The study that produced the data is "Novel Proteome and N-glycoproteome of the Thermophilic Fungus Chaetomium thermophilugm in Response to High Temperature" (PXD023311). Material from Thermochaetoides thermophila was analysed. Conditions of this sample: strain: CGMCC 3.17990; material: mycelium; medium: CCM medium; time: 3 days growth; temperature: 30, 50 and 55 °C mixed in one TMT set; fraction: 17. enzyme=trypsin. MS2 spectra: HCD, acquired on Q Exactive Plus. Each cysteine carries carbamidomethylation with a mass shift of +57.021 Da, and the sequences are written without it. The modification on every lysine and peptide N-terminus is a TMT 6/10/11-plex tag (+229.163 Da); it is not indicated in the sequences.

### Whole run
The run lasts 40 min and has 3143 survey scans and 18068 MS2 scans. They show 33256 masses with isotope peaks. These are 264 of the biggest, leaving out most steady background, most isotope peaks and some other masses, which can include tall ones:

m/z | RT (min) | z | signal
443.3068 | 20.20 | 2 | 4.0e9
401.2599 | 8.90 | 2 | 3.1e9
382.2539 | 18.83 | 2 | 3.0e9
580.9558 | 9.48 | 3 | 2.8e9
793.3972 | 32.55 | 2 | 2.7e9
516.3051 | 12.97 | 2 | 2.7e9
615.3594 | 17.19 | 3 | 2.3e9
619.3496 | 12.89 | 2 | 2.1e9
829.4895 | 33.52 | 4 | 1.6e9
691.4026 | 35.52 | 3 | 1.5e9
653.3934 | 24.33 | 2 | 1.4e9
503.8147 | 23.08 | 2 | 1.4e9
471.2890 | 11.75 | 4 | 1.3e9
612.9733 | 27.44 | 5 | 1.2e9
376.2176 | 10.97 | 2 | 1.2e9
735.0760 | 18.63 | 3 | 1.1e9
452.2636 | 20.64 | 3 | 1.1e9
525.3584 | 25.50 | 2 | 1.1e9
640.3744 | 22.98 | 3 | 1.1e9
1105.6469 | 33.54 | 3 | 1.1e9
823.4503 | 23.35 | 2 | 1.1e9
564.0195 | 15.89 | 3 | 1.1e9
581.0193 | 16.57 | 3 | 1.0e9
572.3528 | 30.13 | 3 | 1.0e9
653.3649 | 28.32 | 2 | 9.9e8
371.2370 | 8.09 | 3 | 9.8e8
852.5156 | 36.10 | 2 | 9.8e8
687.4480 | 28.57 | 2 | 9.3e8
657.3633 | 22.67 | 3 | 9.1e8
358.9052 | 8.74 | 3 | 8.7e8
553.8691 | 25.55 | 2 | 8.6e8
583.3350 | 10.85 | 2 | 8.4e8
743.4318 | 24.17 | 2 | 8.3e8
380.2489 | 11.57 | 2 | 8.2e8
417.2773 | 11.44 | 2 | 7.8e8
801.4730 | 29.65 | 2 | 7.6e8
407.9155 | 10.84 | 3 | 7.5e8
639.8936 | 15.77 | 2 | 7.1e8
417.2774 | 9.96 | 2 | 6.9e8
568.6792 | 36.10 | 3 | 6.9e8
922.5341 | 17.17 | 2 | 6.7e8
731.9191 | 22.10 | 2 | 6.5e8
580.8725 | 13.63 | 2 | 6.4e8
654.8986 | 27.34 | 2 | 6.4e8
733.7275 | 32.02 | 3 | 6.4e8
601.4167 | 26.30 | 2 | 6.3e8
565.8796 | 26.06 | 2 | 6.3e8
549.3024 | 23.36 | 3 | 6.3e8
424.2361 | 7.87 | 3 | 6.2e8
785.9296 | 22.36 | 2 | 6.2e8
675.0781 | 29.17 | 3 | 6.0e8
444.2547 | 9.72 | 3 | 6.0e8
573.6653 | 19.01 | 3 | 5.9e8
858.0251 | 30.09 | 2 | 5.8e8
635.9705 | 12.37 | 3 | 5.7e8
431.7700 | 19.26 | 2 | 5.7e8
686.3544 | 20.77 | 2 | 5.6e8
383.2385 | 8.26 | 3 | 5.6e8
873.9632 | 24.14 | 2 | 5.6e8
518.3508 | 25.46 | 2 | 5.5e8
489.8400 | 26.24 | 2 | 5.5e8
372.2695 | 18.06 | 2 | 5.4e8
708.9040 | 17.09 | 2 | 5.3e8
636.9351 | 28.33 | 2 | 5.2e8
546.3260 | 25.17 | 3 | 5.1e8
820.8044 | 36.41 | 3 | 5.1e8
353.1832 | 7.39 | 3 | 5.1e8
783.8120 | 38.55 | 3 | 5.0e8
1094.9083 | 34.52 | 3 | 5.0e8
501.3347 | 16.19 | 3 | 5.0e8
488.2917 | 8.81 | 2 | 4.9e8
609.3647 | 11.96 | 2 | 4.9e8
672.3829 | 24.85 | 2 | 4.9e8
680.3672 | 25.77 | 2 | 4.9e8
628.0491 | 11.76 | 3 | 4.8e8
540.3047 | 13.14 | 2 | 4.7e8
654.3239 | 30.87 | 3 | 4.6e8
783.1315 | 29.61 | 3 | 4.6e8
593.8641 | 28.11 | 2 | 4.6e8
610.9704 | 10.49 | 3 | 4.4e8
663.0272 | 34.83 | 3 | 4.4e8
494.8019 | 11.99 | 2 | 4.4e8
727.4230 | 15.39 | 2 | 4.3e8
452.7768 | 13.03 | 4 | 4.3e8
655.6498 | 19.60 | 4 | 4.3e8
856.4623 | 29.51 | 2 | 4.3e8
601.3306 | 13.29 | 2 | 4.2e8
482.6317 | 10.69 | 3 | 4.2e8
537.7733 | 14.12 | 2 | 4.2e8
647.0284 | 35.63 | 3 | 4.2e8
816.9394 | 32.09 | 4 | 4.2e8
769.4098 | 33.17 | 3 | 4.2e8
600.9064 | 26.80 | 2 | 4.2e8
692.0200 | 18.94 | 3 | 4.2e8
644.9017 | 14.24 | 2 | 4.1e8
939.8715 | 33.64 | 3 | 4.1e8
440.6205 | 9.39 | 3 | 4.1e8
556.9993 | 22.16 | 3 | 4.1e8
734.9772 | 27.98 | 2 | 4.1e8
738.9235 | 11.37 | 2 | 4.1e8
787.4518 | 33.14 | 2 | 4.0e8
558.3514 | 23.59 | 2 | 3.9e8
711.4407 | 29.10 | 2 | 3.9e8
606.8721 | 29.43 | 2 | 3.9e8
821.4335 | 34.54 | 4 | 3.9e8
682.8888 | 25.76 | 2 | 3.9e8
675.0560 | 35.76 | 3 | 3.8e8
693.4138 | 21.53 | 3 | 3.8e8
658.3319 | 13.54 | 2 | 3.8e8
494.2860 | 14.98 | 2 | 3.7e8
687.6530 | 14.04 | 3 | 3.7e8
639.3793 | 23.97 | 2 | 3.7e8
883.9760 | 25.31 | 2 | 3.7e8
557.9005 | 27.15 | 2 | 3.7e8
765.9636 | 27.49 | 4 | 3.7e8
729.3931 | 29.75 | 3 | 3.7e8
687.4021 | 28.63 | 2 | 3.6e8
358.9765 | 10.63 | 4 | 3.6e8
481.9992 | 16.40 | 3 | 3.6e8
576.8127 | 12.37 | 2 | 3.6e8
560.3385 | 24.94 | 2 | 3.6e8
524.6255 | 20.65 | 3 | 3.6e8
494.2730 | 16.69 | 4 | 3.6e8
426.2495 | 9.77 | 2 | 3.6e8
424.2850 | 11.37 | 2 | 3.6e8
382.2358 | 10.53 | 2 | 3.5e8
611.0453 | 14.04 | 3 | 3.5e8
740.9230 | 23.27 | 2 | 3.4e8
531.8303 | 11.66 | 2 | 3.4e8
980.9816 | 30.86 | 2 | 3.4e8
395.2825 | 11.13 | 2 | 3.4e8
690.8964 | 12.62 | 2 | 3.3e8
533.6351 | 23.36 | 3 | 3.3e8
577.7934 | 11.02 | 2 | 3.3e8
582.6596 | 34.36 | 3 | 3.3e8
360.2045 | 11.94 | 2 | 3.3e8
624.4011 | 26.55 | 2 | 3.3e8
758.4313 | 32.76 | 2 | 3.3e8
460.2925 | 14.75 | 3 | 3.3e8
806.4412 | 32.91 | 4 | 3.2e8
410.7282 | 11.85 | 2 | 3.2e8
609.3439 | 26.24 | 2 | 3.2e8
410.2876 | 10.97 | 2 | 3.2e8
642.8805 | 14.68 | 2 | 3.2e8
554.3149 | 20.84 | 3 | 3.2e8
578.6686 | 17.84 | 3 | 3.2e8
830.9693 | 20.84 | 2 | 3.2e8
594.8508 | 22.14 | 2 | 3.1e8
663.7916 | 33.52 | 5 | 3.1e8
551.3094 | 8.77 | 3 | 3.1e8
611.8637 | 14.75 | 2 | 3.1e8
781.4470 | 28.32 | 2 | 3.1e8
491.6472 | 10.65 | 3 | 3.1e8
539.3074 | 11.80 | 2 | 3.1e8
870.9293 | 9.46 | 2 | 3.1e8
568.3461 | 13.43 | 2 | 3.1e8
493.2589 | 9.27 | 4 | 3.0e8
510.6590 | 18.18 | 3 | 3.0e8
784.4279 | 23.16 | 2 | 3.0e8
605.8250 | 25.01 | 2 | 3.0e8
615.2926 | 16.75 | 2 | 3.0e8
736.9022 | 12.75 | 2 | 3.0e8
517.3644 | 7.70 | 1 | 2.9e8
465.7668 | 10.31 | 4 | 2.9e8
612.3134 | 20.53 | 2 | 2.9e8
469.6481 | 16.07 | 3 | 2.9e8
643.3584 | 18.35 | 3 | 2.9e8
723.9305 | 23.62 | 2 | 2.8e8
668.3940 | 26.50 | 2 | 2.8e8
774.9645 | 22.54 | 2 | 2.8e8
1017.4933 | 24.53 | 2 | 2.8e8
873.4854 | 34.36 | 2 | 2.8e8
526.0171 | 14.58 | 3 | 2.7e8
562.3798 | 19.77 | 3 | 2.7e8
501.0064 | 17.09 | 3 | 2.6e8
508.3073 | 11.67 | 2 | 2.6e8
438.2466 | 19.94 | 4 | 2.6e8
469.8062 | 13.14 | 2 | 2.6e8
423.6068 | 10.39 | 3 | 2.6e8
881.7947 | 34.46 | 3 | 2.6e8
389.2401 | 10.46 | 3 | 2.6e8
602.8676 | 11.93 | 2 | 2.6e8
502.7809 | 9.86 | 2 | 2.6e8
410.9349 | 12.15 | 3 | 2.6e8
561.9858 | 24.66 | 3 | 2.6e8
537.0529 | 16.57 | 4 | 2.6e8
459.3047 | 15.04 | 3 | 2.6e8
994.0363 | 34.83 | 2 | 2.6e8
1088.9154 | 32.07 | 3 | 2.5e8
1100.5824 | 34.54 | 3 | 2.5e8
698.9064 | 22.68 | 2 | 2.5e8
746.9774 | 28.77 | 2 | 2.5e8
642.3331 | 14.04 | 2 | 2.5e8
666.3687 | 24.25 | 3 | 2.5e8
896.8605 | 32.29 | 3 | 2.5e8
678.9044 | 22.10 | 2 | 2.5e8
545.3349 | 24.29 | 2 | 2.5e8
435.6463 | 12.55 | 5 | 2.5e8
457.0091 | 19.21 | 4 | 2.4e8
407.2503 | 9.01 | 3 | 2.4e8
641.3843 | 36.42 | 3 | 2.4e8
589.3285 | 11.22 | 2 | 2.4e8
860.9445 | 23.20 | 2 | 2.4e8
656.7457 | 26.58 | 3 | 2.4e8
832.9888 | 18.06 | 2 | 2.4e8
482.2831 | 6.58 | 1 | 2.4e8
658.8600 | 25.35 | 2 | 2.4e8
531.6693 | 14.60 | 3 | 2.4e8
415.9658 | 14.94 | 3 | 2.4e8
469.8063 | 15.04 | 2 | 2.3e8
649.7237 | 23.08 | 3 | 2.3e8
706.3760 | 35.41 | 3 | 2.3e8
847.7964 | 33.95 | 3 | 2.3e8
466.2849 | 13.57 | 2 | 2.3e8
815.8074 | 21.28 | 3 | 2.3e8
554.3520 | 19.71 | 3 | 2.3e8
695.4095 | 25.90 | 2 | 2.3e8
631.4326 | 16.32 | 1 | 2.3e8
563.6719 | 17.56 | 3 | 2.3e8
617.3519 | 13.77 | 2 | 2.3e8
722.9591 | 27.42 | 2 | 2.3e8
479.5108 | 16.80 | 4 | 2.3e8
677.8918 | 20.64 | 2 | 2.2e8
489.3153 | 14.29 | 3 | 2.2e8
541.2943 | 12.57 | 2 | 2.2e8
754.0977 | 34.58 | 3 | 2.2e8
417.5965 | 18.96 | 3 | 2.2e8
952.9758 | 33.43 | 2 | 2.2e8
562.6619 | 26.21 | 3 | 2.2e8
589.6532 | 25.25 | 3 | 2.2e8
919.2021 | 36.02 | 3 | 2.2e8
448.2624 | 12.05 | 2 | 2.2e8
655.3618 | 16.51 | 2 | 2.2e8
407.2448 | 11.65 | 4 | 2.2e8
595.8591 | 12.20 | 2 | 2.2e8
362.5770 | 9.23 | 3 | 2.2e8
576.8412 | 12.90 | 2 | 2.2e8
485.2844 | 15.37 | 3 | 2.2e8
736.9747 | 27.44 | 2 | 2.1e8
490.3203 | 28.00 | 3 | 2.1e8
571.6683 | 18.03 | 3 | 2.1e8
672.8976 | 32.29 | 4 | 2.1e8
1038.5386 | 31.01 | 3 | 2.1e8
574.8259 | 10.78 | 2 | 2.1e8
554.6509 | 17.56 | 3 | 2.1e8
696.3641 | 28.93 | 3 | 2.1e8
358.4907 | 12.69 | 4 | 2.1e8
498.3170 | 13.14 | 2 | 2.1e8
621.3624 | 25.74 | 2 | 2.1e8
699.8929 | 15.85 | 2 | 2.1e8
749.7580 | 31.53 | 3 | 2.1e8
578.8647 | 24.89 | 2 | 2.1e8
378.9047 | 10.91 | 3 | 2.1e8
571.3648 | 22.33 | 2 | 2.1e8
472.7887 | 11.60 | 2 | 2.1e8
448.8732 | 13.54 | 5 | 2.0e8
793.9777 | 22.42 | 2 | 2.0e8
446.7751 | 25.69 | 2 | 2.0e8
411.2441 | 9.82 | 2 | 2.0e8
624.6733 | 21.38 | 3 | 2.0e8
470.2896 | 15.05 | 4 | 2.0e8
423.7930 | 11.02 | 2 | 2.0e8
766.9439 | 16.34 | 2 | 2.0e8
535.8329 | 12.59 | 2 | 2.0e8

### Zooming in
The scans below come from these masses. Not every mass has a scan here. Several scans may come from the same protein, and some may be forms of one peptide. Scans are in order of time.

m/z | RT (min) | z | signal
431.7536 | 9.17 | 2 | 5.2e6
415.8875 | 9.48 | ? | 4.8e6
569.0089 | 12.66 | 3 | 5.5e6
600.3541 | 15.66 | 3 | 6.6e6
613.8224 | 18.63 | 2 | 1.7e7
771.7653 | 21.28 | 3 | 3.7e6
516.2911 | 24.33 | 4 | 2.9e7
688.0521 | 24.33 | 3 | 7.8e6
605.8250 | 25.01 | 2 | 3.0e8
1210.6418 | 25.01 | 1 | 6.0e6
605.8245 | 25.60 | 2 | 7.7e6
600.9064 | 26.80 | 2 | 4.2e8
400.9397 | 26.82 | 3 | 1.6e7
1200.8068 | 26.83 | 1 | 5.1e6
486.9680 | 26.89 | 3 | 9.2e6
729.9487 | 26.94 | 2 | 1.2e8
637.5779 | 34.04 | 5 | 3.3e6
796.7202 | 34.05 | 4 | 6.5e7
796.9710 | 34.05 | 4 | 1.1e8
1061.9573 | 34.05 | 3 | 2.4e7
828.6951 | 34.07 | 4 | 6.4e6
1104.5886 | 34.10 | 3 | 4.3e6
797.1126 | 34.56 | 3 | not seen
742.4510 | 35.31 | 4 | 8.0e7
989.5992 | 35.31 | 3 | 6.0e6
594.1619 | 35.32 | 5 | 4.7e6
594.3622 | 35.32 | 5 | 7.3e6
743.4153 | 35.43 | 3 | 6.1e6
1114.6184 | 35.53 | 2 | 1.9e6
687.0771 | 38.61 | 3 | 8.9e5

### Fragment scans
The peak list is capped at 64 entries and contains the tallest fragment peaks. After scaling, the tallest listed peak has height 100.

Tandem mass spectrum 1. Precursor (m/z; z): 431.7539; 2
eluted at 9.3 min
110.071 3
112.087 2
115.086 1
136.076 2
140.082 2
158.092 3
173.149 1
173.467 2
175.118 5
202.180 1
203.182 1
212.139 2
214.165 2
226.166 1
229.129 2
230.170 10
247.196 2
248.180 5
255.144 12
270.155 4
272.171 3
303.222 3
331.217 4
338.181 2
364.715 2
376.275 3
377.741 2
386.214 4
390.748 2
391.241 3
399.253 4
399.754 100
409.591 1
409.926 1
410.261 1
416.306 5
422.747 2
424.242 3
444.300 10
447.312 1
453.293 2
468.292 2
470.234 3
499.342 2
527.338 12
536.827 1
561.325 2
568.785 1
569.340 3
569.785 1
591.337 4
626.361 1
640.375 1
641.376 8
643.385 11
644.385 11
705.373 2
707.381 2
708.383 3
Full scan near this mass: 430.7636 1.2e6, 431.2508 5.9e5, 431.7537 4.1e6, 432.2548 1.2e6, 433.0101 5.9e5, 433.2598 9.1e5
Matched peaks: none made
Top hit: not identified

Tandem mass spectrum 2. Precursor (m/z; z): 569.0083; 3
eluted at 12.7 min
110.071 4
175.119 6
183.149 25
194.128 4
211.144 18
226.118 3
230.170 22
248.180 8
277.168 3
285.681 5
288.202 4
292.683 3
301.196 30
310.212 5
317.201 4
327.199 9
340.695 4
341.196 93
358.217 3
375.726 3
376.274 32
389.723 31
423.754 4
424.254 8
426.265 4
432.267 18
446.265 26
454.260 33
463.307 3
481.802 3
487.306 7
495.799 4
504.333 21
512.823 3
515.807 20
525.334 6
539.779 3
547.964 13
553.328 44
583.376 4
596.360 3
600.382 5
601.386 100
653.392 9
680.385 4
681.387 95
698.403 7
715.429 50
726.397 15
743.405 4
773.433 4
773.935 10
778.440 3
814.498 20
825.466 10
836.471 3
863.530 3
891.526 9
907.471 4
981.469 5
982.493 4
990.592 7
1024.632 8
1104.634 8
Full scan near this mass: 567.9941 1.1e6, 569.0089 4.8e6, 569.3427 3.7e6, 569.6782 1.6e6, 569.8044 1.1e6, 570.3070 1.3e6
Matched peaks:
y(1): 376.274
y(2): 504.333
y(3): 601.386
y(3)²⁺: 301.196
y(4): 715.429
y(4)²⁺: 358.217
y(5): 814.498
y(7): 1024.632
y(7)²⁺: 512.823
b(1): 317.201
b(2): 454.260
b(3): 553.328
b(3)²⁺: 277.168
b(4): 681.387
b(4)²⁺: 341.196
b(5): 778.440
b(5)²⁺: 389.723
b(6): 891.526
b(6)²⁺: 446.265
b(7): 990.592
b(7)²⁺: 495.799
b(8): 1104.634
y(2)-NH3: 487.306
y(3)-H2O: 583.376
y(3)-NH3²⁺: 292.683
y(4)-NH3: 698.403
a(2): 426.265
a(3): 525.334
a(4): 653.392
a(6): 863.530
int(PL-CO): 183.149
int(PL): 211.144
int(QP): 226.118
int(PLV): 310.212
int(LVN): 327.199
int(PLVN): 424.254
H immonium: 110.071
cleaved tag: 230.170
Top hit: SHVQPLVNPQK
Assignment confidence: high
From: Acetolactate synthase (CTHT_0031330, G0S4K5, Chaetomium thermophilum)

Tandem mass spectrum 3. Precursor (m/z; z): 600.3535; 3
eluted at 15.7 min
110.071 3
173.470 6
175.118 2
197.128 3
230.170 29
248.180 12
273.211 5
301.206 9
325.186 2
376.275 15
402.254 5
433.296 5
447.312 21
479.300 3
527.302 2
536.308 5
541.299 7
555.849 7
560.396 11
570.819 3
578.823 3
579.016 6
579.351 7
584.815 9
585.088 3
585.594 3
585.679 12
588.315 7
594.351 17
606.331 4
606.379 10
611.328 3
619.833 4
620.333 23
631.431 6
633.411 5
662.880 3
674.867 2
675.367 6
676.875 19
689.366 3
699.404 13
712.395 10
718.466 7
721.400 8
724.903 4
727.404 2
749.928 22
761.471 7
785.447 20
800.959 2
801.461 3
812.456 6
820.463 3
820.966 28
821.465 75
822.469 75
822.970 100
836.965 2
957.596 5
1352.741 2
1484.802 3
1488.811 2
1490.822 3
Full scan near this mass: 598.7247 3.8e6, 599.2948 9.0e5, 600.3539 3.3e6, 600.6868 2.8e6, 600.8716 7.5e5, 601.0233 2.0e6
Matched peaks: none made
Top hit: none found

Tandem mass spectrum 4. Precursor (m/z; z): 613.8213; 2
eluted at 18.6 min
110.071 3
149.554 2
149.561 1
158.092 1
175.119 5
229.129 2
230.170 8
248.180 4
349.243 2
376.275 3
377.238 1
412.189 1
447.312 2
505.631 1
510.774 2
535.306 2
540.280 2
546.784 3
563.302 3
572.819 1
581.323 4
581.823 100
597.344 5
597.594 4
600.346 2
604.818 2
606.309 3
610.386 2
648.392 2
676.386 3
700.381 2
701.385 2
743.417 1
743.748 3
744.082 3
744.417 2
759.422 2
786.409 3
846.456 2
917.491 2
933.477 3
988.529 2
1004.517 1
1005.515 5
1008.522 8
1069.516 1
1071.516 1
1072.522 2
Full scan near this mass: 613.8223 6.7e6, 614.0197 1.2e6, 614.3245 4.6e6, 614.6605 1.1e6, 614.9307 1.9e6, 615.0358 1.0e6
Matched peaks:
y(1): 175.119
b(1): 377.238
b(3): 563.302
b(4): 676.386
y(1)-NH3: 158.092
y(2)-NH3: 229.129
y(6)-CH4SO: 600.346
y(8)-CH4SO: 786.409
b(5)-CH4SO: 759.422
b(6)-CH4SO: 846.456
b(7)-CH4SO: 917.491
b(8)-CH4SO: 988.529
a(1): 349.243
a(3): 535.306
a(4): 648.392
precursor-CH4SO²⁺: 581.823
precursor-H2O²⁺: 604.818
cleaved tag: 230.170
Top hit: FGELM[Oxidation]SAAR
Assignment confidence: fairly high
From: ATP synthase subunit 5, mitochondrial (CTHT_0005850, G0RY90, Chaetomium thermophilum)

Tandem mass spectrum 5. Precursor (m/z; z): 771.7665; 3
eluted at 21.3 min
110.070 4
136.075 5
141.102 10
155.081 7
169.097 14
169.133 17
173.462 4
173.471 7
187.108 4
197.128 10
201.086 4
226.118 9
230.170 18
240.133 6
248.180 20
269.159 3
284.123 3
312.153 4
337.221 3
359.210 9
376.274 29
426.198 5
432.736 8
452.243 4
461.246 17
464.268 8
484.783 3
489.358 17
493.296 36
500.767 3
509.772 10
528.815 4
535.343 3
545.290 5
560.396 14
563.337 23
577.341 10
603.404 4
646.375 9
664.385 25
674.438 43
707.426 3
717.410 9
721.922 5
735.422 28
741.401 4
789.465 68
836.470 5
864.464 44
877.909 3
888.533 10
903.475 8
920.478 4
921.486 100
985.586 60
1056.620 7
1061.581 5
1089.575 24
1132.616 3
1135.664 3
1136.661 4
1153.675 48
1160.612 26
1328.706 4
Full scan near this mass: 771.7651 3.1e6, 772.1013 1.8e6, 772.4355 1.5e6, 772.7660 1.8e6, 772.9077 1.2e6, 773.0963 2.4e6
Matched peaks:
y(1): 376.274
y(2): 489.358
y(3): 560.396
y(4): 674.438
y(5): 789.465
y(6): 888.533
y(7): 985.586
y(7)²⁺: 493.296
y(8): 1056.620
y(8)²⁺: 528.815
y(9): 1153.675
y(9)²⁺: 577.341
b(2): 464.268
b(3): 563.337
b(4): 664.385
b(5): 735.422
b(6): 864.464
b(7): 921.486
b(9): 1089.575
b(10): 1160.612
b(12): 1328.706
y(7)-NH3²⁺: 484.783
b(4)-H2O: 646.375
b(5)-H2O: 717.410
b(7)-H2O: 903.475
a(3): 535.343
a(5): 707.426
a(6): 836.470
a(9): 1061.581
a(10): 1132.616
int(PA-CO): 141.102
int(GP): 155.081
int(PA): 169.097
int(PV-CO): 169.133
int(PV): 197.128
int(AE): 201.086
int(GPA): 226.118
int(PAA): 240.133
int(EGP): 284.123
int(PVN[Deamidated]): 312.153
int(PVN[Deamidated]N): 426.198
Y immonium: 136.075
cleaved tag: 230.170
Top hit: AYVTAEGPAAPAPVN[Deamidated]NALK
Assignment confidence: high
From: Putative short-chain protein (CTHT_0010790, G0S0P8, Chaetomium thermophilum)

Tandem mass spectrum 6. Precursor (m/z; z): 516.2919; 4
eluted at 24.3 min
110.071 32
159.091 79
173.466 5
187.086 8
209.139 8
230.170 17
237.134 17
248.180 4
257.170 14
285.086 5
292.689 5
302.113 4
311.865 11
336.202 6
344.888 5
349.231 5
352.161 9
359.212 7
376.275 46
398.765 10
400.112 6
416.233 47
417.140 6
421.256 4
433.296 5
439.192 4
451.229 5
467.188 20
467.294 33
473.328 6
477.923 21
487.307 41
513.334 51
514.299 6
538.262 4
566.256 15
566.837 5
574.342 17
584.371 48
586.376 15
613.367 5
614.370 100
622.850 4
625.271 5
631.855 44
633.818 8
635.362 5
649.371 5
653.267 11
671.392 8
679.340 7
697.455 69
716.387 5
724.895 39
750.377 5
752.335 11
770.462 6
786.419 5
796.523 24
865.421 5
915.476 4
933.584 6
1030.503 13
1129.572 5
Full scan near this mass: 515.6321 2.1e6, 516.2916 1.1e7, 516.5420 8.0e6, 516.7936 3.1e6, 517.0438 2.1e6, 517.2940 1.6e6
Matched peaks:
y(1): 376.275
y(2): 513.334
y(2)²⁺: 257.170
y(3): 584.371
y(3)²⁺: 292.689
y(4): 697.455
y(4)²⁺: 349.231
y(5): 796.523
y(5)²⁺: 398.765
y(6): 933.584
y(6)²⁺: 467.294
y(6)³⁺: 311.865
y(7)³⁺: 344.888
y(8)²⁺: 574.342
y(9)²⁺: 631.855
y(10)²⁺: 724.895
b(1): 359.212
b(2): 416.233
b(4): 614.370
b(6): 915.476
b(7): 1030.503
b(8): 1129.572
b(9)²⁺: 633.818
y(9)-H2O²⁺: 622.850
y(10)-NH3²⁺: 716.387
a(3): 487.307
a(4): 586.376
int(VH-CO): 209.139
int(VH): 237.134
int(WD): 302.113
int(VHV): 336.202
int(DVH): 352.161
int(WDD): 417.140
int(HVLA): 421.256
int(DVHV): 451.229
int(DDVH): 467.188
H immonium: 110.071
W immonium: 159.091
cleaved tag: 230.170
Top hit: EGVVWDDVHVLAHK
Assignment confidence: high
From: Xaa-Pro aminopeptidase (CTHT_0021370, G0S3I4, Chaetomium thermophilum)

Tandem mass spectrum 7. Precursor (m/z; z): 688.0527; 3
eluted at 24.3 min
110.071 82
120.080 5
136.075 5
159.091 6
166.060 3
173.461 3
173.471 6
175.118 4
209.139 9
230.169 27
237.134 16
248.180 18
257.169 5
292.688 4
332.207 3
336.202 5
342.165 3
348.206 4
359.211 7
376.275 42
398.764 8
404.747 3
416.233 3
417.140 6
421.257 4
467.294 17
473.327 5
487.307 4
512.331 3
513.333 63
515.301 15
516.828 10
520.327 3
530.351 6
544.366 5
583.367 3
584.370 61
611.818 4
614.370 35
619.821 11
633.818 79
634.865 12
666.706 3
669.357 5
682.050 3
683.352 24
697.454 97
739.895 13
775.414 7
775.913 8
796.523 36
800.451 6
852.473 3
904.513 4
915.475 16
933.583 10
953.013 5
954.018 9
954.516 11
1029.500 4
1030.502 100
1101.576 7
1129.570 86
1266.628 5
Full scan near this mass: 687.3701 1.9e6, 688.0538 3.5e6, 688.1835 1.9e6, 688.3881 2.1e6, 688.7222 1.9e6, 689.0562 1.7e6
Same neutral mass as scan 6, at another charge and at about the same time. Recurring here: that scan's y(2)²⁺, y(3), y(3)²⁺, y(4), y(5), y(5)²⁺, y(6) and y(6)²⁺.
Matched peaks:
y(1): 376.275
y(2): 513.333
y(2)²⁺: 257.169
y(3): 584.370
y(3)²⁺: 292.688
y(4): 697.454
y(5): 796.523
y(5)²⁺: 398.764
y(6): 933.583
y(6)²⁺: 467.294
y(7)²⁺: 516.828
y(13)²⁺: 852.473
b(1): 359.211
b(2): 416.233
b(3): 515.301
b(4): 614.370
b(5): 800.451
b(6): 915.475
b(7): 1030.502
b(8): 1129.570
b(9): 1266.628
b(9)²⁺: 633.818
b(10)²⁺: 683.352
b(11)²⁺: 739.895
b(12)²⁺: 775.414
a(3): 487.307
a(8): 1101.576
precursor-H2O³⁺: 682.050
int(VH-CO): 209.139
int(VH): 237.134
int(VHV): 336.202
int(WDD): 417.140
int(HVLA): 421.257
H immonium: 110.071
W immonium: 159.091
cleaved tag: 230.169
b(12)²⁺ M+1: 775.913
Top hit: EGVVWDDVHVLAHK
Assignment confidence: high
From: Xaa-Pro aminopeptidase (CTHT_0021370, G0S3I4, Chaetomium thermophilum)

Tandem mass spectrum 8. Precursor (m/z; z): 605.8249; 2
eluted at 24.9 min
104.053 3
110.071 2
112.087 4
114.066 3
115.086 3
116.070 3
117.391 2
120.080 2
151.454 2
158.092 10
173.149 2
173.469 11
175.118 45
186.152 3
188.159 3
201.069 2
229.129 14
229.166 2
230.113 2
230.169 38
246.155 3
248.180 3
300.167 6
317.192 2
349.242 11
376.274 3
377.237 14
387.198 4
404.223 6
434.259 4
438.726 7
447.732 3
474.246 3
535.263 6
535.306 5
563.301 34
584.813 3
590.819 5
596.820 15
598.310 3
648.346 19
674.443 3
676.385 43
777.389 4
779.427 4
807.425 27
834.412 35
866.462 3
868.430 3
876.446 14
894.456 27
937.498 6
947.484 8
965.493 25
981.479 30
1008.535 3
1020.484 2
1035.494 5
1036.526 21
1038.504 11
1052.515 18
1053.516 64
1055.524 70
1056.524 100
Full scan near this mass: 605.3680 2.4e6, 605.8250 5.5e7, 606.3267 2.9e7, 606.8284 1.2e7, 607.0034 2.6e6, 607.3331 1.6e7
Relative to scan 4, the neutral mass is about 15.99 Da lighter. Shared peaks include scan 4's b(1), b(3), b(4) and y(1).
Matched peaks:
y(1): 175.118
y(2): 246.155
y(3): 317.192
y(4): 404.223
y(5): 535.263
y(6): 648.346
y(7): 777.389
y(8): 834.412
b(1): 377.237
b(2): 434.259
b(3): 563.301
b(4): 676.385
b(5): 807.425
b(6): 894.456
b(7): 965.493
b(8): 1036.526
y(1)-NH3: 158.092
y(2)-NH3: 229.129
y(3)-NH3: 300.167
y(4)-NH3: 387.198
b(6)-H2O: 876.446
b(7)-H2O: 947.484
a(1): 349.242
a(3): 535.306
a(5): 779.427
a(6): 866.462
a(7): 937.498
a(8): 1008.535
precursor-H2O²⁺: 596.820
int(SAA): 230.113
M immonium: 104.053
R-NH3 immonium: 112.087
F immonium: 120.080
cleaved tag: 230.169
Top hit: FGELMSAAR
Assignment confidence: high
From: ATP synthase subunit 5, mitochondrial (CTHT_0005850, G0RY90, Chaetomium thermophilum)

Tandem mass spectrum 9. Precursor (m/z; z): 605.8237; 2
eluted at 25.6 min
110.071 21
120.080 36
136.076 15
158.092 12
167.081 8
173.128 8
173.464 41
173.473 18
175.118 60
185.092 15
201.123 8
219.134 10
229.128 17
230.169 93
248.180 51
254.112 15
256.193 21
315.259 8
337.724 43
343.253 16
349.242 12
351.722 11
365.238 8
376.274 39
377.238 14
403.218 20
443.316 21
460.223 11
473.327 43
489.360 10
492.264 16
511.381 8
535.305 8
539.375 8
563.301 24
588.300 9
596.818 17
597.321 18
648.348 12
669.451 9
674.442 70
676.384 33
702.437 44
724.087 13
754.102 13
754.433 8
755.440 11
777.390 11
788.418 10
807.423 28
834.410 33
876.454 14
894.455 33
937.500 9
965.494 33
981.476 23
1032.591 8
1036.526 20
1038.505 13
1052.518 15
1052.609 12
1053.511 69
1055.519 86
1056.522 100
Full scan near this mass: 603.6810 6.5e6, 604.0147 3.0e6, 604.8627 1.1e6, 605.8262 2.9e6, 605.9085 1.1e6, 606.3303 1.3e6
Same precursor as scan 8. Recurring here: scan 8's b(5), b(6), b(7), b(8), y(1), y(6), y(7) and y(8).
Matched peaks:
y(1): 175.118
y(6): 648.348
y(7): 777.390
y(8): 834.410
b(1): 377.238
b(3): 563.301
b(4): 676.384
b(5): 807.423
b(6): 894.455
b(7): 965.494
b(8): 1036.526
y(1)-NH3: 158.092
y(2)-NH3: 229.128
b(6)-H2O: 876.454
a(1): 349.242
a(3): 535.305
a(7): 937.500
precursor-H2O²⁺: 596.818
F immonium: 120.080
cleaved tag: 230.169
precursor-H2O²⁺ M+1: 597.321
Top hit: FGELMSAAR
Assignment confidence: high
From: ATP synthase subunit 5, mitochondrial (CTHT_0005850, G0RY90, Chaetomium thermophilum)

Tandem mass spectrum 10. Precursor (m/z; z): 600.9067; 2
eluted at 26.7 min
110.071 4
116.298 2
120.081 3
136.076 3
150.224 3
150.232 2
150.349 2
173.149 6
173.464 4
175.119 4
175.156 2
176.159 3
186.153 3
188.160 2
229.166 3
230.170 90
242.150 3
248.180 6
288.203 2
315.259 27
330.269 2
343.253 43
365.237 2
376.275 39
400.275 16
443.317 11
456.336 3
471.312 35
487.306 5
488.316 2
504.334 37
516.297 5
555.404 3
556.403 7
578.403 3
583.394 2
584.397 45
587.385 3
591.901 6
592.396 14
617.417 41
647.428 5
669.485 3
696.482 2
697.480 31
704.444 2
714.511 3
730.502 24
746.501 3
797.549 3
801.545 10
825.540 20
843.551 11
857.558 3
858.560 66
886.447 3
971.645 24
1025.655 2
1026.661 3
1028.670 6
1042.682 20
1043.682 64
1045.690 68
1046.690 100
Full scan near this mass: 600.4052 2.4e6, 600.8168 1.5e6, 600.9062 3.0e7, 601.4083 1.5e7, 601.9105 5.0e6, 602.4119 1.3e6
Matched peaks:
y(1): 376.275
y(2): 504.334
y(3): 617.417
y(4): 730.502
y(5): 801.545
y(6): 858.560
b(1): 343.253
b(2): 400.275
b(3): 471.312
b(4): 584.397
b(5): 697.480
b(6): 825.540
y(2)-NH3: 487.306
a(1): 315.259
a(3): 443.317
a(4): 556.403
a(5): 669.485
a(6): 797.549
precursor-H2O²⁺: 591.901
precursor-NH3²⁺: 592.396
int(LQ): 242.150
cleaved tag: 230.170
Top hit: LGALLQK
Assignment confidence: high
From: ATP synthase subunit 5, mitochondrial (CTHT_0005850, G0RY90, Chaetomium thermophilum)

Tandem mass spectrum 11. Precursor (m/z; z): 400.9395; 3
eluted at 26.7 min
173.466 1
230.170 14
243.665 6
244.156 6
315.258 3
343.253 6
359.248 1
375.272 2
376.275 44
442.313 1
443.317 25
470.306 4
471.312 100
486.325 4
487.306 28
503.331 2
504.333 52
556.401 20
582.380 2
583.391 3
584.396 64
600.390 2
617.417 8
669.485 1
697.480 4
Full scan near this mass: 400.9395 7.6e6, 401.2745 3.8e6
Same neutral mass as scan 10, at another charge and at about the same time. Shared peaks include scan 10's b(1), b(3), b(4), b(5), y(1), y(2) and y(3).
Matched peaks:
y(1): 376.275
y(2): 504.333
y(3): 617.417
b(1): 343.253
b(3): 471.312
b(4): 584.396
b(5): 697.480
y(1)-NH3: 359.248
y(2)-H2O: 486.325
y(2)-NH3: 487.306
y(2)-NH3²⁺: 244.156
y(3)-NH3: 600.390
a(1): 315.258
a(3): 443.317
a(4): 556.401
a(5): 669.485
cleaved tag: 230.170
Top hit: LGALLQK
Assignment confidence: high
From: ATP synthase subunit 5, mitochondrial (CTHT_0005850, G0RY90, Chaetomium thermophilum)

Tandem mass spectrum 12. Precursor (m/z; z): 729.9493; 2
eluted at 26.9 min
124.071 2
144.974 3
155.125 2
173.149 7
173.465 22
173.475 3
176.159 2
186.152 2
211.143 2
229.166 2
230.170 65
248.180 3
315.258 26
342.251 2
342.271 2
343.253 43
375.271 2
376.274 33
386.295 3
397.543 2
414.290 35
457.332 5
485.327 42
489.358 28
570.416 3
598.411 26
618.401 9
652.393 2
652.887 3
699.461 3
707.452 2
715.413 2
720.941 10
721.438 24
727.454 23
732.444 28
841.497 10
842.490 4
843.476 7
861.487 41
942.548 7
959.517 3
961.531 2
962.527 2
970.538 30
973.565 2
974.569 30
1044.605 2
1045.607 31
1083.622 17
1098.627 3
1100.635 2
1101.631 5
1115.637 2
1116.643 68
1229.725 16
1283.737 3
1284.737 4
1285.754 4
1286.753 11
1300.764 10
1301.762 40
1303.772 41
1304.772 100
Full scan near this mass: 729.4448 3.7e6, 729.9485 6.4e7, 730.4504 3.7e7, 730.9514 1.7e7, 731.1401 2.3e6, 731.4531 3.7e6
Matched peaks:
y(1): 376.274
y(2): 489.358
y(3): 618.401
y(4): 732.444
y(5): 861.487
y(6): 974.569
y(7): 1045.607
y(8): 1116.643
b(1): 343.253
b(2): 414.290
b(3): 485.327
b(4): 598.411
b(5): 727.454
b(6): 841.497
b(7): 970.538
b(8): 1083.622
y(4)-NH3: 715.413
y(5)-H2O: 843.476
y(8)-H2O: 1098.627
a(1): 315.258
a(2): 386.295
a(3): 457.332
a(4): 570.416
a(5): 699.461
a(7): 942.548
precursor-H2O²⁺: 720.941
precursor-NH3²⁺: 721.438
cleaved tag: 230.170
Top hit: IAAIENELK
Assignment confidence: high
From: Mitochondrial import inner membrane translocase subunit (CTHT_0073580, G0SHW2, Chaetomium thermophilum)

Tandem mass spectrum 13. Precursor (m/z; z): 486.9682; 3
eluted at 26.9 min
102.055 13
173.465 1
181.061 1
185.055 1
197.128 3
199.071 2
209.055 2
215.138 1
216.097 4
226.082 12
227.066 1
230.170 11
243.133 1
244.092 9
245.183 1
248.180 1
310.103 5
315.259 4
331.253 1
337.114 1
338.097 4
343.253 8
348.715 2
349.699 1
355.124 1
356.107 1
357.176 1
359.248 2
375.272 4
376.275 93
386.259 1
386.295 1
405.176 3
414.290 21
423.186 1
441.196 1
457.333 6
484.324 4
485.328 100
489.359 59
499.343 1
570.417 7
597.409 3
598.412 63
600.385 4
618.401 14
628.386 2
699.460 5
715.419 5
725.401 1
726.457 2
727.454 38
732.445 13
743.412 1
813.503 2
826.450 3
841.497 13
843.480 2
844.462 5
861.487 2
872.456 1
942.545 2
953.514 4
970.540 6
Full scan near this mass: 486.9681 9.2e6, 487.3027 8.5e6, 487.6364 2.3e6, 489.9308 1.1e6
Same neutral mass as scan 12, in a different charge state and at about the same time. Recurring here: scan 12's b(5), b(6), b(7), y(1), y(2), y(3), y(4) and y(5).
Matched peaks:
y(1): 376.275
y(2): 489.359
y(2)²⁺: 245.183
y(3): 618.401
y(4): 732.445
y(5): 861.487
b(1): 343.253
b(2): 414.290
b(3): 485.328
b(4): 598.412
b(5): 727.454
b(6): 841.497
b(7): 970.540
y(1)-NH3: 359.248
y(3)-H2O: 600.385
y(4)-NH3: 715.419
y(5)-H2O: 843.480
y(5)-NH3: 844.462
b(7)-NH3: 953.514
a(1): 315.259
a(2): 386.295
a(3): 457.333
a(4): 570.417
a(5): 699.460
a(6): 813.503
a(7): 942.545
int(IE-CO): 215.138
int(EN-CO): 216.097
int(EN-H2O): 226.082
int(IE): 243.133
int(EN): 244.092
int(IEN): 357.176
E immonium: 102.055
cleaved tag: 230.170
Top hit: IAAIENELK
Assignment confidence: high
From: Mitochondrial import inner membrane translocase subunit (CTHT_0073580, G0SHW2, Chaetomium thermophilum)

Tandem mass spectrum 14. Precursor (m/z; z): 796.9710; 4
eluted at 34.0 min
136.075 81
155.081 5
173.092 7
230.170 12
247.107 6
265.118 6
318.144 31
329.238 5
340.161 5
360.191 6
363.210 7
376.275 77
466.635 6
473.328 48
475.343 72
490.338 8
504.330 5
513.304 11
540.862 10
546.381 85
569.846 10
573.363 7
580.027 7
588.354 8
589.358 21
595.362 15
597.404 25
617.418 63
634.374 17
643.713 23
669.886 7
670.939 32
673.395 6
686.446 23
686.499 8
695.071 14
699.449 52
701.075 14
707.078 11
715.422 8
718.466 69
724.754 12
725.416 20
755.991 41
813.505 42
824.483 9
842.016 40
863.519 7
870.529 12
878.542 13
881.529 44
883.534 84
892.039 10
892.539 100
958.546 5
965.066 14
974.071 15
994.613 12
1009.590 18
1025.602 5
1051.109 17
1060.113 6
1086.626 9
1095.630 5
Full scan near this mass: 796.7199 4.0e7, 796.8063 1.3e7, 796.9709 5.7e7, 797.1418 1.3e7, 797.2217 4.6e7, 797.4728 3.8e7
Matched peaks:
y(1): 376.275
y(2): 475.343
y(3): 546.381
y(4): 617.418
y(5): 718.466
y(6): 881.529
y(7): 994.613
b(1): 329.238
b(2): 686.499
b(5)²⁺: 490.338
b(6)²⁺: 540.862
b(7)²⁺: 597.404
b(8)²⁺: 670.939
b(9)²⁺: 699.449
b(10)²⁺: 755.991
b(11)²⁺: 813.505
b(12)²⁺: 842.016
b(13)²⁺: 892.539
b(14)²⁺: 974.071
b(15)²⁺: 1009.590
b(16)²⁺: 1060.113
b(17)²⁺: 1095.630
y(6)-H2O: 863.519
b(13)-H2O²⁺: 883.534
b(14)-H2O²⁺: 965.066
b(16)-H2O²⁺: 1051.109
b(17)-H2O²⁺: 1086.626
int(AT-H2O): 155.081
int(AT): 173.092
int(TY-H2O): 247.107
int(TY): 265.118
Y immonium: 136.075
cleaved tag: 230.170
Top hit: VKPPVTLFGLDGTYATALYTAAVK via the M+1 peak
Assignment confidence: high
From: ATP synthase subunit 5, mitochondrial (CTHT_0005850, G0RY90, Chaetomium thermophilum)

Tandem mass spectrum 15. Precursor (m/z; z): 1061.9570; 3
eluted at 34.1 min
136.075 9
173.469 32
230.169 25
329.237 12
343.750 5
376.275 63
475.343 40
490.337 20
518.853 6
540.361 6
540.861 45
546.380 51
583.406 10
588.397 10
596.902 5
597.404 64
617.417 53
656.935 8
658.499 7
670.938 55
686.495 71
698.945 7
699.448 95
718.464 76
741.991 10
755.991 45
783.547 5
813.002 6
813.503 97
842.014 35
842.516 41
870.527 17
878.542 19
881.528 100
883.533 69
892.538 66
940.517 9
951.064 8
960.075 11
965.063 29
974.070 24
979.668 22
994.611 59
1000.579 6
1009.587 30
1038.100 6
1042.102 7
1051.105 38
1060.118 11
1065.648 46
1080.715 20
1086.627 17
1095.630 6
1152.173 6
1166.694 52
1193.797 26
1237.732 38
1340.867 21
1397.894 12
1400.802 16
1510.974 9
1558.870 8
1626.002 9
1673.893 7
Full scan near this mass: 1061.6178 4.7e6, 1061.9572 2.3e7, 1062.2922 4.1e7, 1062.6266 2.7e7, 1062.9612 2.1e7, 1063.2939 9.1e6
Matched peaks:
y(1): 376.275
y(2): 475.343
y(3): 546.380
y(4): 617.417
y(5): 718.464
y(6): 881.528
y(7): 994.611
y(8): 1065.648
y(9): 1166.694
y(10): 1237.732
y(11): 1400.802
y(13): 1558.870
y(14): 1673.893
b(1): 329.237
b(2): 686.495
b(2)²⁺: 343.750
b(3): 783.547
b(5): 979.668
b(5)²⁺: 490.337
b(6): 1080.715
b(6)²⁺: 540.861
b(7): 1193.797
b(7)²⁺: 597.404
b(8): 1340.867
b(8)²⁺: 670.938
b(9): 1397.894
b(9)²⁺: 699.448
b(10): 1510.974
b(10)²⁺: 755.991
b(11): 1626.002
b(11)²⁺: 813.503
b(12)²⁺: 842.014
b(13)²⁺: 892.538
b(14)²⁺: 974.070
b(15)²⁺: 1009.587
b(16)²⁺: 1060.118
b(17)²⁺: 1095.630
b(18)²⁺: 1152.173
b(7)-H2O²⁺: 588.397
b(13)-H2O²⁺: 883.533
b(14)-H2O²⁺: 965.063
b(15)-H2O²⁺: 1000.579
b(16)-H2O²⁺: 1051.105
b(17)-H2O²⁺: 1086.627
a(2): 658.499
Y immonium: 136.075
cleaved tag: 230.169
b(12)²⁺ M+1: 842.516
Top hit: VKPPVTLFGLDGTYATALYTAAVK
Assignment confidence: high
From: ATP synthase subunit 5, mitochondrial (CTHT_0005850, G0RY90, Chaetomium thermophilum)

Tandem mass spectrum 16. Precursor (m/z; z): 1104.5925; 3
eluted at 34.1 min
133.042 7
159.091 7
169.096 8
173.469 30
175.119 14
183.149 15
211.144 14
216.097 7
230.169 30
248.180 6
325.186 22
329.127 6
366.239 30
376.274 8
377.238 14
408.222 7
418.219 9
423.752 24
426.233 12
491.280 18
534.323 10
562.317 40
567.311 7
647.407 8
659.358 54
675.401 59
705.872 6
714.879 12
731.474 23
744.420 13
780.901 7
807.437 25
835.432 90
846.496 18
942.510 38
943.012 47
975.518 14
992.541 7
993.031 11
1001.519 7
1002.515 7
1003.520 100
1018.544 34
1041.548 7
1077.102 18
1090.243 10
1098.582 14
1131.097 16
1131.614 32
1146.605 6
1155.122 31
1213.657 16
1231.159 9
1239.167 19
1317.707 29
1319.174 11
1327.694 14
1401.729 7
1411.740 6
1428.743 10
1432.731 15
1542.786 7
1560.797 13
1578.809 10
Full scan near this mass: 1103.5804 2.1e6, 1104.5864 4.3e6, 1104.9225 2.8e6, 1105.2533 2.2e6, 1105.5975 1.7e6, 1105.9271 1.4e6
Matched peaks:
y(1): 175.119
y(4): 731.474
y(4)²⁺: 366.239
y(5): 846.496
y(5)²⁺: 423.752
y(7): 1018.544
y(9): 1317.707
y(9)²⁺: 659.358
y(10): 1432.731
y(11): 1560.797
y(11)²⁺: 780.901
y(14)²⁺: 942.510
y(15)²⁺: 993.031
y(18)²⁺: 1155.122
y(20)²⁺: 1239.167
y(21)²⁺: 1319.174
b(1): 377.238
b(2): 491.280
b(3): 562.317
b(4): 675.401
b(5): 835.432
b(7): 1003.520
b(9): 1213.657
b(10): 1327.694
b(11): 1428.743
y(7)-NH3: 1001.519
y(11)-H2O: 1542.786
y(16)-NH3²⁺: 1041.548
y(18)-NH3²⁺: 1146.605
a(3): 534.323
a(4): 647.407
a(5): 807.437
precursor-H2O³⁺: 1098.582
int(PA): 169.096
int(PL-CO): 183.149
int(PL): 211.144
int(NT): 216.097
int(PLN): 325.186
int(CPA): 329.127
int(PLNT): 426.233
int(PLLQD): 567.311
C(cam) immonium: 133.042
W immonium: 159.091
cleaved tag: 230.169
y(14)²⁺ M+1: 943.012
y(7)-NH3 M+1: 1002.515
Top hit: FNALCPAPLNTPLLQDWLGDDQAKR
Assignment confidence: high
From: Putative short-chain protein (CTHT_0010790, G0S0P8, Chaetomium thermophilum)

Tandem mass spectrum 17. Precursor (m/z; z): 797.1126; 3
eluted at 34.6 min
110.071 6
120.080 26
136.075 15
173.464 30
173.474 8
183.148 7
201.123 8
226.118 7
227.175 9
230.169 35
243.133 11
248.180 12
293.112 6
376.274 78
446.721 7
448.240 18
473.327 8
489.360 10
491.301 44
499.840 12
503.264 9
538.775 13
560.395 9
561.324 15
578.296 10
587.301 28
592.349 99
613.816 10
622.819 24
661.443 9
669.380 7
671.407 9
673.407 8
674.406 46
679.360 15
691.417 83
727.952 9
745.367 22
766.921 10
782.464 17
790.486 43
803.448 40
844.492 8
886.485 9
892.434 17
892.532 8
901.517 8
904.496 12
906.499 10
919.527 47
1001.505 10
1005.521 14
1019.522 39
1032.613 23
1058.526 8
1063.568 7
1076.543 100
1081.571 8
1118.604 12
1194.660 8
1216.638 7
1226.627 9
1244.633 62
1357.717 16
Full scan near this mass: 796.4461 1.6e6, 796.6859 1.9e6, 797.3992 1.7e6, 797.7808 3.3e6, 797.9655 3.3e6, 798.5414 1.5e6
Matched peaks:
y(1): 376.274
y(2): 491.301
y(3): 592.349
y(4): 691.417
y(5): 790.486
y(6): 919.527
y(7): 1032.613
b(1): 448.240
b(2): 561.324
b(3): 674.406
b(4): 803.448
b(5): 904.496
b(6): 1019.522
b(7): 1076.543
b(9): 1244.633
b(10): 1357.717
y(4)-H2O: 673.407
y(6)-H2O: 901.517
y(15)-NH3²⁺: 906.499
b(5)-H2O: 886.485
b(6)-H2O: 1001.505
b(7)-H2O: 1058.526
b(9)-H2O: 1226.627
a(9): 1216.638
int(VT): 201.123
int(GPA): 226.118
int(LI): 227.175
int(IE): 243.133
cleaved tag: 230.169
Top hit: W[Dioxidation]LIETDGPALLEVVTDK
Assignment confidence: fairly high
From: Acetolactate synthase (CTHT_0031330, G0S4K5, Chaetomium thermophilum)

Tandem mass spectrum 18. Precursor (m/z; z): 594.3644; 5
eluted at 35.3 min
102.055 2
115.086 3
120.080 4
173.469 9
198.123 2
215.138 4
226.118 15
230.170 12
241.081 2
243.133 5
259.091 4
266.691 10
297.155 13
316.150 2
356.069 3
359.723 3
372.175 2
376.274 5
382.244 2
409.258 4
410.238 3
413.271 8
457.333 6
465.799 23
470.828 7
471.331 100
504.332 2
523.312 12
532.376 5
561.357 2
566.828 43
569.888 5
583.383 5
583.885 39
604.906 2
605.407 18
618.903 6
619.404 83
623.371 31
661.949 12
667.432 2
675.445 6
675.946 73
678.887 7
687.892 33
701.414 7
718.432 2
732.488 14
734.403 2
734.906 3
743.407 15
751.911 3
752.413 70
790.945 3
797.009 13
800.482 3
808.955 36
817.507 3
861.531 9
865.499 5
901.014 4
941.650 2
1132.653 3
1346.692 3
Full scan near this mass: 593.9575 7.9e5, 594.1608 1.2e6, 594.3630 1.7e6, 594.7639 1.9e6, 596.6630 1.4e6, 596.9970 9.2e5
Matched peaks:
y(1): 376.274
y(2): 532.376
y(2)²⁺: 266.691
y(4): 718.432
y(4)²⁺: 359.723
y(5): 817.507
y(5)²⁺: 409.258
y(6)²⁺: 465.799
y(7)²⁺: 523.312
y(8): 1132.653
y(8)²⁺: 566.828
y(9)²⁺: 623.371
y(10)²⁺: 687.892
y(11)²⁺: 752.413
y(12)²⁺: 808.955
y(13)²⁺: 865.499
y(14)²⁺: 901.014
b(5): 941.650
b(5)²⁺: 471.331
b(7)²⁺: 583.885
b(8)²⁺: 619.404
b(9)²⁺: 675.946
b(10)²⁺: 732.488
b(11)²⁺: 797.009
b(12)²⁺: 861.531
y(4)-NH3: 701.414
y(5)-NH3: 800.482
y(10)-H2O²⁺: 678.887
y(11)-H2O²⁺: 743.407
b(9)-NH3²⁺: 667.432
int(PQ-CO): 198.123
int(IE-CO): 215.138
int(PQ): 226.118
int(EE-H2O): 241.081
int(IE): 243.133
int(EE): 259.091
int(PQA): 297.155
int(LSD): 316.150
int(IEE): 372.175
int(PQAL): 410.238
E immonium: 102.055
cleaved tag: 230.170
Top hit: AGLIKPQALIEELSDLVADRK via the M+1 peak
Assignment confidence: high
From: Acetolactate synthase (CTHT_0031330, G0S4K5, Chaetomium thermophilum)

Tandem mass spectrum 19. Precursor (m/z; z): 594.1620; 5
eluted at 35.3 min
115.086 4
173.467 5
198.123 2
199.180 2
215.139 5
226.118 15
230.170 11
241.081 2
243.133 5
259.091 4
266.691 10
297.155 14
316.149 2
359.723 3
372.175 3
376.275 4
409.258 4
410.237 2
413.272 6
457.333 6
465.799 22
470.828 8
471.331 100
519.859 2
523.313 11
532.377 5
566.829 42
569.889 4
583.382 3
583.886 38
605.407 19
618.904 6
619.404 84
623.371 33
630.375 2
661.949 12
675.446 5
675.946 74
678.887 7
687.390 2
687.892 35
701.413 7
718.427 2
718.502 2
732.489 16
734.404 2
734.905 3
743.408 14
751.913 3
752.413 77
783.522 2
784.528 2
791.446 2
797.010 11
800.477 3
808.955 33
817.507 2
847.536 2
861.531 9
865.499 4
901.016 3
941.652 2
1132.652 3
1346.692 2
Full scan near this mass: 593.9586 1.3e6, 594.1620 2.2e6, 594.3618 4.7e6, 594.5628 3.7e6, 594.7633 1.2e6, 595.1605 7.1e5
Matched peaks:
y(1): 376.275
y(2): 532.377
y(2)²⁺: 266.691
y(4)²⁺: 359.723
y(5): 817.507
y(5)²⁺: 409.258
y(6)²⁺: 465.799
y(7)²⁺: 523.313
y(8): 1132.652
y(8)²⁺: 566.829
y(9)²⁺: 623.371
y(10)²⁺: 687.892
y(11)²⁺: 752.413
y(12)²⁺: 808.955
y(13)²⁺: 865.499
y(14)²⁺: 901.016
b(5): 941.652
b(5)²⁺: 471.331
b(6)²⁺: 519.859
b(7)²⁺: 583.886
b(8)²⁺: 619.404
b(9)²⁺: 675.946
b(10)²⁺: 732.489
b(11)²⁺: 797.010
b(12)²⁺: 861.531
y(3)-NH3: 630.375
y(4)-NH3: 701.413
y(5)-NH3: 800.477
y(10)-H2O²⁺: 678.887
y(11)-H2O²⁺: 743.408
int(PQ-CO): 198.123
int(IE-CO): 215.139
int(PQ): 226.118
int(EE-H2O): 241.081
int(IE): 243.133
int(EE): 259.091
int(PQA): 297.155
int(LSD): 316.149
int(IEE): 372.175
int(PQAL): 410.237
cleaved tag: 230.170
Top hit: AGLIKPQALIEELSDLVADRK
Assignment confidence: high
From: Acetolactate synthase (CTHT_0031330, G0S4K5, Chaetomium thermophilum)

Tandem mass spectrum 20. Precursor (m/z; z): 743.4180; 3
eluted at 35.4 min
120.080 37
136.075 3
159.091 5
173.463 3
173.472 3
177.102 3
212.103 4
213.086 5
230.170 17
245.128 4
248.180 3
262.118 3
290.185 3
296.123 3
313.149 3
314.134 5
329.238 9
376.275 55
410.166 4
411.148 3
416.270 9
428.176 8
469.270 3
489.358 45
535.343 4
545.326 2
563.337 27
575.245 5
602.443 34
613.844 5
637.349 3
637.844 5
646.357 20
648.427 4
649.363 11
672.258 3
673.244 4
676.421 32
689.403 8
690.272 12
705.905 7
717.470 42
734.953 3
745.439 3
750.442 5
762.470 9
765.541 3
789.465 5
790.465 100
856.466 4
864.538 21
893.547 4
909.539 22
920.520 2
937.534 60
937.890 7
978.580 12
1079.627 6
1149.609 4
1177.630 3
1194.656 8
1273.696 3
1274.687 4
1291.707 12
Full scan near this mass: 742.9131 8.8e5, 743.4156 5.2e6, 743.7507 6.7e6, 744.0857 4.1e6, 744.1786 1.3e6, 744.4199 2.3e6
Matched peaks:
y(1): 376.275
y(2): 489.358
y(3): 602.443
y(4): 717.470
y(5): 864.538
y(6): 978.580
y(7): 1079.627
y(8): 1194.656
y(9): 1291.707
y(9)²⁺: 646.357
b(1): 329.238
b(2): 416.270
b(3): 563.337
b(4): 676.421
b(5): 790.465
b(6): 937.534
b(8): 1149.609
y(8)-NH3: 1177.630
y(9)-H2O: 1273.696
y(9)-NH3: 1274.687
y(9)-H2O²⁺: 637.349
y(9)-NH3²⁺: 637.844
b(3)-H2O: 545.326
a(3): 535.343
a(4): 648.427
a(5): 762.470
a(6): 909.539
int(PN[Deamidated]): 213.086
int(FP): 245.128
int(NF): 262.118
int(PN[Deamidated]T-H2O): 296.123
int(PN[Deamidated]T): 314.134
int(PN[Deamidated]TN): 428.176
int(PN[Deamidated]TNF): 575.245
int(PN[Deamidated]TNFD): 690.272
F immonium: 120.080
cleaved tag: 230.170
Top hit: VSFLNFPN[Deamidated]TNFDLLK
Assignment confidence: high
From: Xaa-Pro aminopeptidase (CTHT_0021370, G0S3I4, Chaetomium thermophilum)

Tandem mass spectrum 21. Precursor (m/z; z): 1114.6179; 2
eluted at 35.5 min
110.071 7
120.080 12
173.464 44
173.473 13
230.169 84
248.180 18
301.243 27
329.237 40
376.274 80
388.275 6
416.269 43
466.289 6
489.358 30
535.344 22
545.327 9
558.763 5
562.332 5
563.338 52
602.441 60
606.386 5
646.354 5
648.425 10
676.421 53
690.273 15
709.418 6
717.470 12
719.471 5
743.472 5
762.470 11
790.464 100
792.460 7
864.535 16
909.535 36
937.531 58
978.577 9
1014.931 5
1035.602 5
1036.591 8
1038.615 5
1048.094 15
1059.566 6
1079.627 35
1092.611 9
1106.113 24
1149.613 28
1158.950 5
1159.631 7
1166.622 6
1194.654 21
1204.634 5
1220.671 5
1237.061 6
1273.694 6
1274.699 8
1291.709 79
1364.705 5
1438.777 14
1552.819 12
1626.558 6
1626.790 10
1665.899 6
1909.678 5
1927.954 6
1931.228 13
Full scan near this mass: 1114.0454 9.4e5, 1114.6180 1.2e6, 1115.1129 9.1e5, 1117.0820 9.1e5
Same neutral mass as scan 20, in a different charge state and at about the same time. Recurring here: that scan's y(3), y(4), y(5), y(6), y(7), y(8), y(9) and y(9)²⁺.
Matched peaks:
y(1): 376.274
y(2): 489.358
y(3): 602.441
y(4): 717.470
y(5): 864.535
y(6): 978.577
y(7): 1079.627
y(8): 1194.654
y(9): 1291.709
y(9)²⁺: 646.354
y(10): 1438.777
y(11): 1552.819
y(12): 1665.899
b(1): 329.237
b(2): 416.269
b(3): 563.338
b(4): 676.421
b(5): 790.464
b(6): 937.531
b(8): 1149.613
b(10): 1364.705
b(12): 1626.790
y(9)-H2O: 1273.694
b(3)-H2O: 545.327
a(1): 301.243
a(2): 388.275
a(3): 535.344
a(4): 648.425
a(5): 762.470
a(6): 909.535
precursor-NH3²⁺: 1106.113
int(PN[Deamidated]TNFD): 690.273
F immonium: 120.080
cleaved tag: 230.169
y(9)-H2O M+1: 1274.699
Top hit: VSFLNFPN[Deamidated]TNFDLLK
Assignment confidence: high
From: Xaa-Pro aminopeptidase (CTHT_0021370, G0S3I4, Chaetomium thermophilum)

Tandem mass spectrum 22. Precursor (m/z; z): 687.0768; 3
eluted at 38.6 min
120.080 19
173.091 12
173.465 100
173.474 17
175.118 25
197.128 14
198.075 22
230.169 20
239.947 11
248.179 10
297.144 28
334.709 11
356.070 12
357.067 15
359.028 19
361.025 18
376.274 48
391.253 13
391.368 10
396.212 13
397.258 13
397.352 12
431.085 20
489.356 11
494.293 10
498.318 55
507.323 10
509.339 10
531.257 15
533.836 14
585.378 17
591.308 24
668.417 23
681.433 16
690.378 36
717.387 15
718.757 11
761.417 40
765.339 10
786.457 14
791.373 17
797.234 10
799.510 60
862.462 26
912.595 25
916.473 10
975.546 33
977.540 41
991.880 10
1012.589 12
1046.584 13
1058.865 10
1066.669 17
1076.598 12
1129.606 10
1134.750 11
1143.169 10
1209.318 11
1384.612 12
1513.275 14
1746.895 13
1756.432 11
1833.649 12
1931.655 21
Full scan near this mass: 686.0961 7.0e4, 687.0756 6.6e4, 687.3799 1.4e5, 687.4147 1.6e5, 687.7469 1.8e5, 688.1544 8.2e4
Matched peaks:
y(1): 175.118
y(5): 591.308
y(6): 690.378
y(7): 761.417
y(8): 862.462
y(9): 975.546
y(10): 1046.584
b(3): 585.378
b(5): 799.510
b(6): 912.595
b(4)-H2O: 668.417
b(8)-H2O: 1066.669
cleaved tag: 230.169
Top hit: ELLTLLTALTAVSTLDR
Assignment confidence: high
From: Nucleolar 27S pre-rRNA processing Urb2/Npa2 C-terminal domain-containing protein (CTHT_0022950, G0S4I5, Chaetomium thermophilum)

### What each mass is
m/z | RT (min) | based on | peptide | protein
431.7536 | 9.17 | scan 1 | unassigned | -
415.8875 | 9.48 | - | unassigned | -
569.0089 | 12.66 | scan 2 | SHVQPLVNPQK | Acetolactate synthase (G0S4K5)
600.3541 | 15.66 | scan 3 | unassigned | -
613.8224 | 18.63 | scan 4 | FGELM[Oxidation]SAAR | ATP synthase subunit 5, mitochondrial (G0RY90)
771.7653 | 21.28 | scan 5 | AYVTAEGPAAPAPVN[Deamidated]NALK | Putative short-chain protein (G0S0P8)
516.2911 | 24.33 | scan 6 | EGVVWDDVHVLAHK | Xaa-Pro aminopeptidase (G0S3I4)
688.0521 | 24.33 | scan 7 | EGVVWDDVHVLAHK | Xaa-Pro aminopeptidase (G0S3I4)
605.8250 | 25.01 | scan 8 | FGELMSAAR | ATP synthase subunit 5, mitochondrial (G0RY90)
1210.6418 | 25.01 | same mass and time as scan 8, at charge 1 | FGELMSAAR | ATP synthase subunit 5, mitochondrial (G0RY90)
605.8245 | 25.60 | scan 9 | FGELMSAAR | ATP synthase subunit 5, mitochondrial (G0RY90)
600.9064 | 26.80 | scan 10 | LGALLQK | ATP synthase subunit 5, mitochondrial (G0RY90)
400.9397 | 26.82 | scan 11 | LGALLQK | ATP synthase subunit 5, mitochondrial (G0RY90)
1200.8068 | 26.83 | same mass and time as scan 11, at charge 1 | LGALLQK | ATP synthase subunit 5, mitochondrial (G0RY90)
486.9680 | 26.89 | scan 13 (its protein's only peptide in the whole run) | IAAIENELK | Mitochondrial import inner membrane translocase subunit (G0SHW2) (rests on one peptide)
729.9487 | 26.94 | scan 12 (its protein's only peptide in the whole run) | IAAIENELK | Mitochondrial import inner membrane translocase subunit (G0SHW2) (rests on one peptide)
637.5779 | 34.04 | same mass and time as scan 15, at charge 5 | VKPPVTLFGLDGTYATALYTAAVK | ATP synthase subunit 5, mitochondrial (G0RY90)
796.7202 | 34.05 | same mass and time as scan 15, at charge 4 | VKPPVTLFGLDGTYATALYTAAVK | ATP synthase subunit 5, mitochondrial (G0RY90)
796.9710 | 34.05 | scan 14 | VKPPVTLFGLDGTYATALYTAAVK via the M+1 peak | ATP synthase subunit 5, mitochondrial (G0RY90)
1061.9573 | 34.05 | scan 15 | VKPPVTLFGLDGTYATALYTAAVK | ATP synthase subunit 5, mitochondrial (G0RY90)
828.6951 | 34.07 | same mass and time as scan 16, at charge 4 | FNALCPAPLNTPLLQDWLGDDQAKR | Putative short-chain protein (G0S0P8)
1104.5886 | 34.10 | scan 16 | FNALCPAPLNTPLLQDWLGDDQAKR | Putative short-chain protein (G0S0P8)
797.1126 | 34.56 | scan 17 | W[Dioxidation]LIETDGPALLEVVTDK | Acetolactate synthase (G0S4K5)
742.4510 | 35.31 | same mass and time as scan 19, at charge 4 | AGLIKPQALIEELSDLVADRK | Acetolactate synthase (G0S4K5)
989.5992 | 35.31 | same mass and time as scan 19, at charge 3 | AGLIKPQALIEELSDLVADRK | Acetolactate synthase (G0S4K5)
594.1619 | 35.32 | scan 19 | AGLIKPQALIEELSDLVADRK | Acetolactate synthase (G0S4K5)
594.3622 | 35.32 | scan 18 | AGLIKPQALIEELSDLVADRK via the M+1 peak | Acetolactate synthase (G0S4K5)
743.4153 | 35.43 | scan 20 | VSFLNFPN[Deamidated]TNFDLLK | Xaa-Pro aminopeptidase (G0S3I4)
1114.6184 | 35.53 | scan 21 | VSFLNFPN[Deamidated]TNFDLLK | Xaa-Pro aminopeptidase (G0S3I4)
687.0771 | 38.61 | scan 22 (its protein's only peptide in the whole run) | ELLTLLTALTAVSTLDR | Nucleolar 27S pre-rRNA processing Urb2/Npa2 C-terminal domain-containing protein (G0S4I5) (rests on one peptide)

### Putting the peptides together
- Scans 2, 17, 18 and 19: 3 peptides of Acetolactate synthase (CTHT_0031330, G0S4K5, Chaetomium thermophilum). These scans cover residues 75-85, 476-496 and 639-655 of its 696 residues.
- Scans 4, 8, 9, 10, 11, 14 and 15: 3 peptides of ATP synthase subunit 5, mitochondrial (CTHT_0005850, G0RY90, Chaetomium thermophilum). These scans cover residues 36-59, 73-79 and 138-146 of its 225 residues.
- Scans 5 and 16: 2 peptides of Putative short-chain protein (CTHT_0010790, G0S0P8, Chaetomium thermophilum). These scans cover residues 191-215 and 262-280 of its 285 residues.
- Scans 6, 7, 20 and 21: 2 peptides of Xaa-Pro aminopeptidase (CTHT_0021370, G0S3I4, Chaetomium thermophilum). These scans cover residues 154-168 and 308-321 of its 466 residues.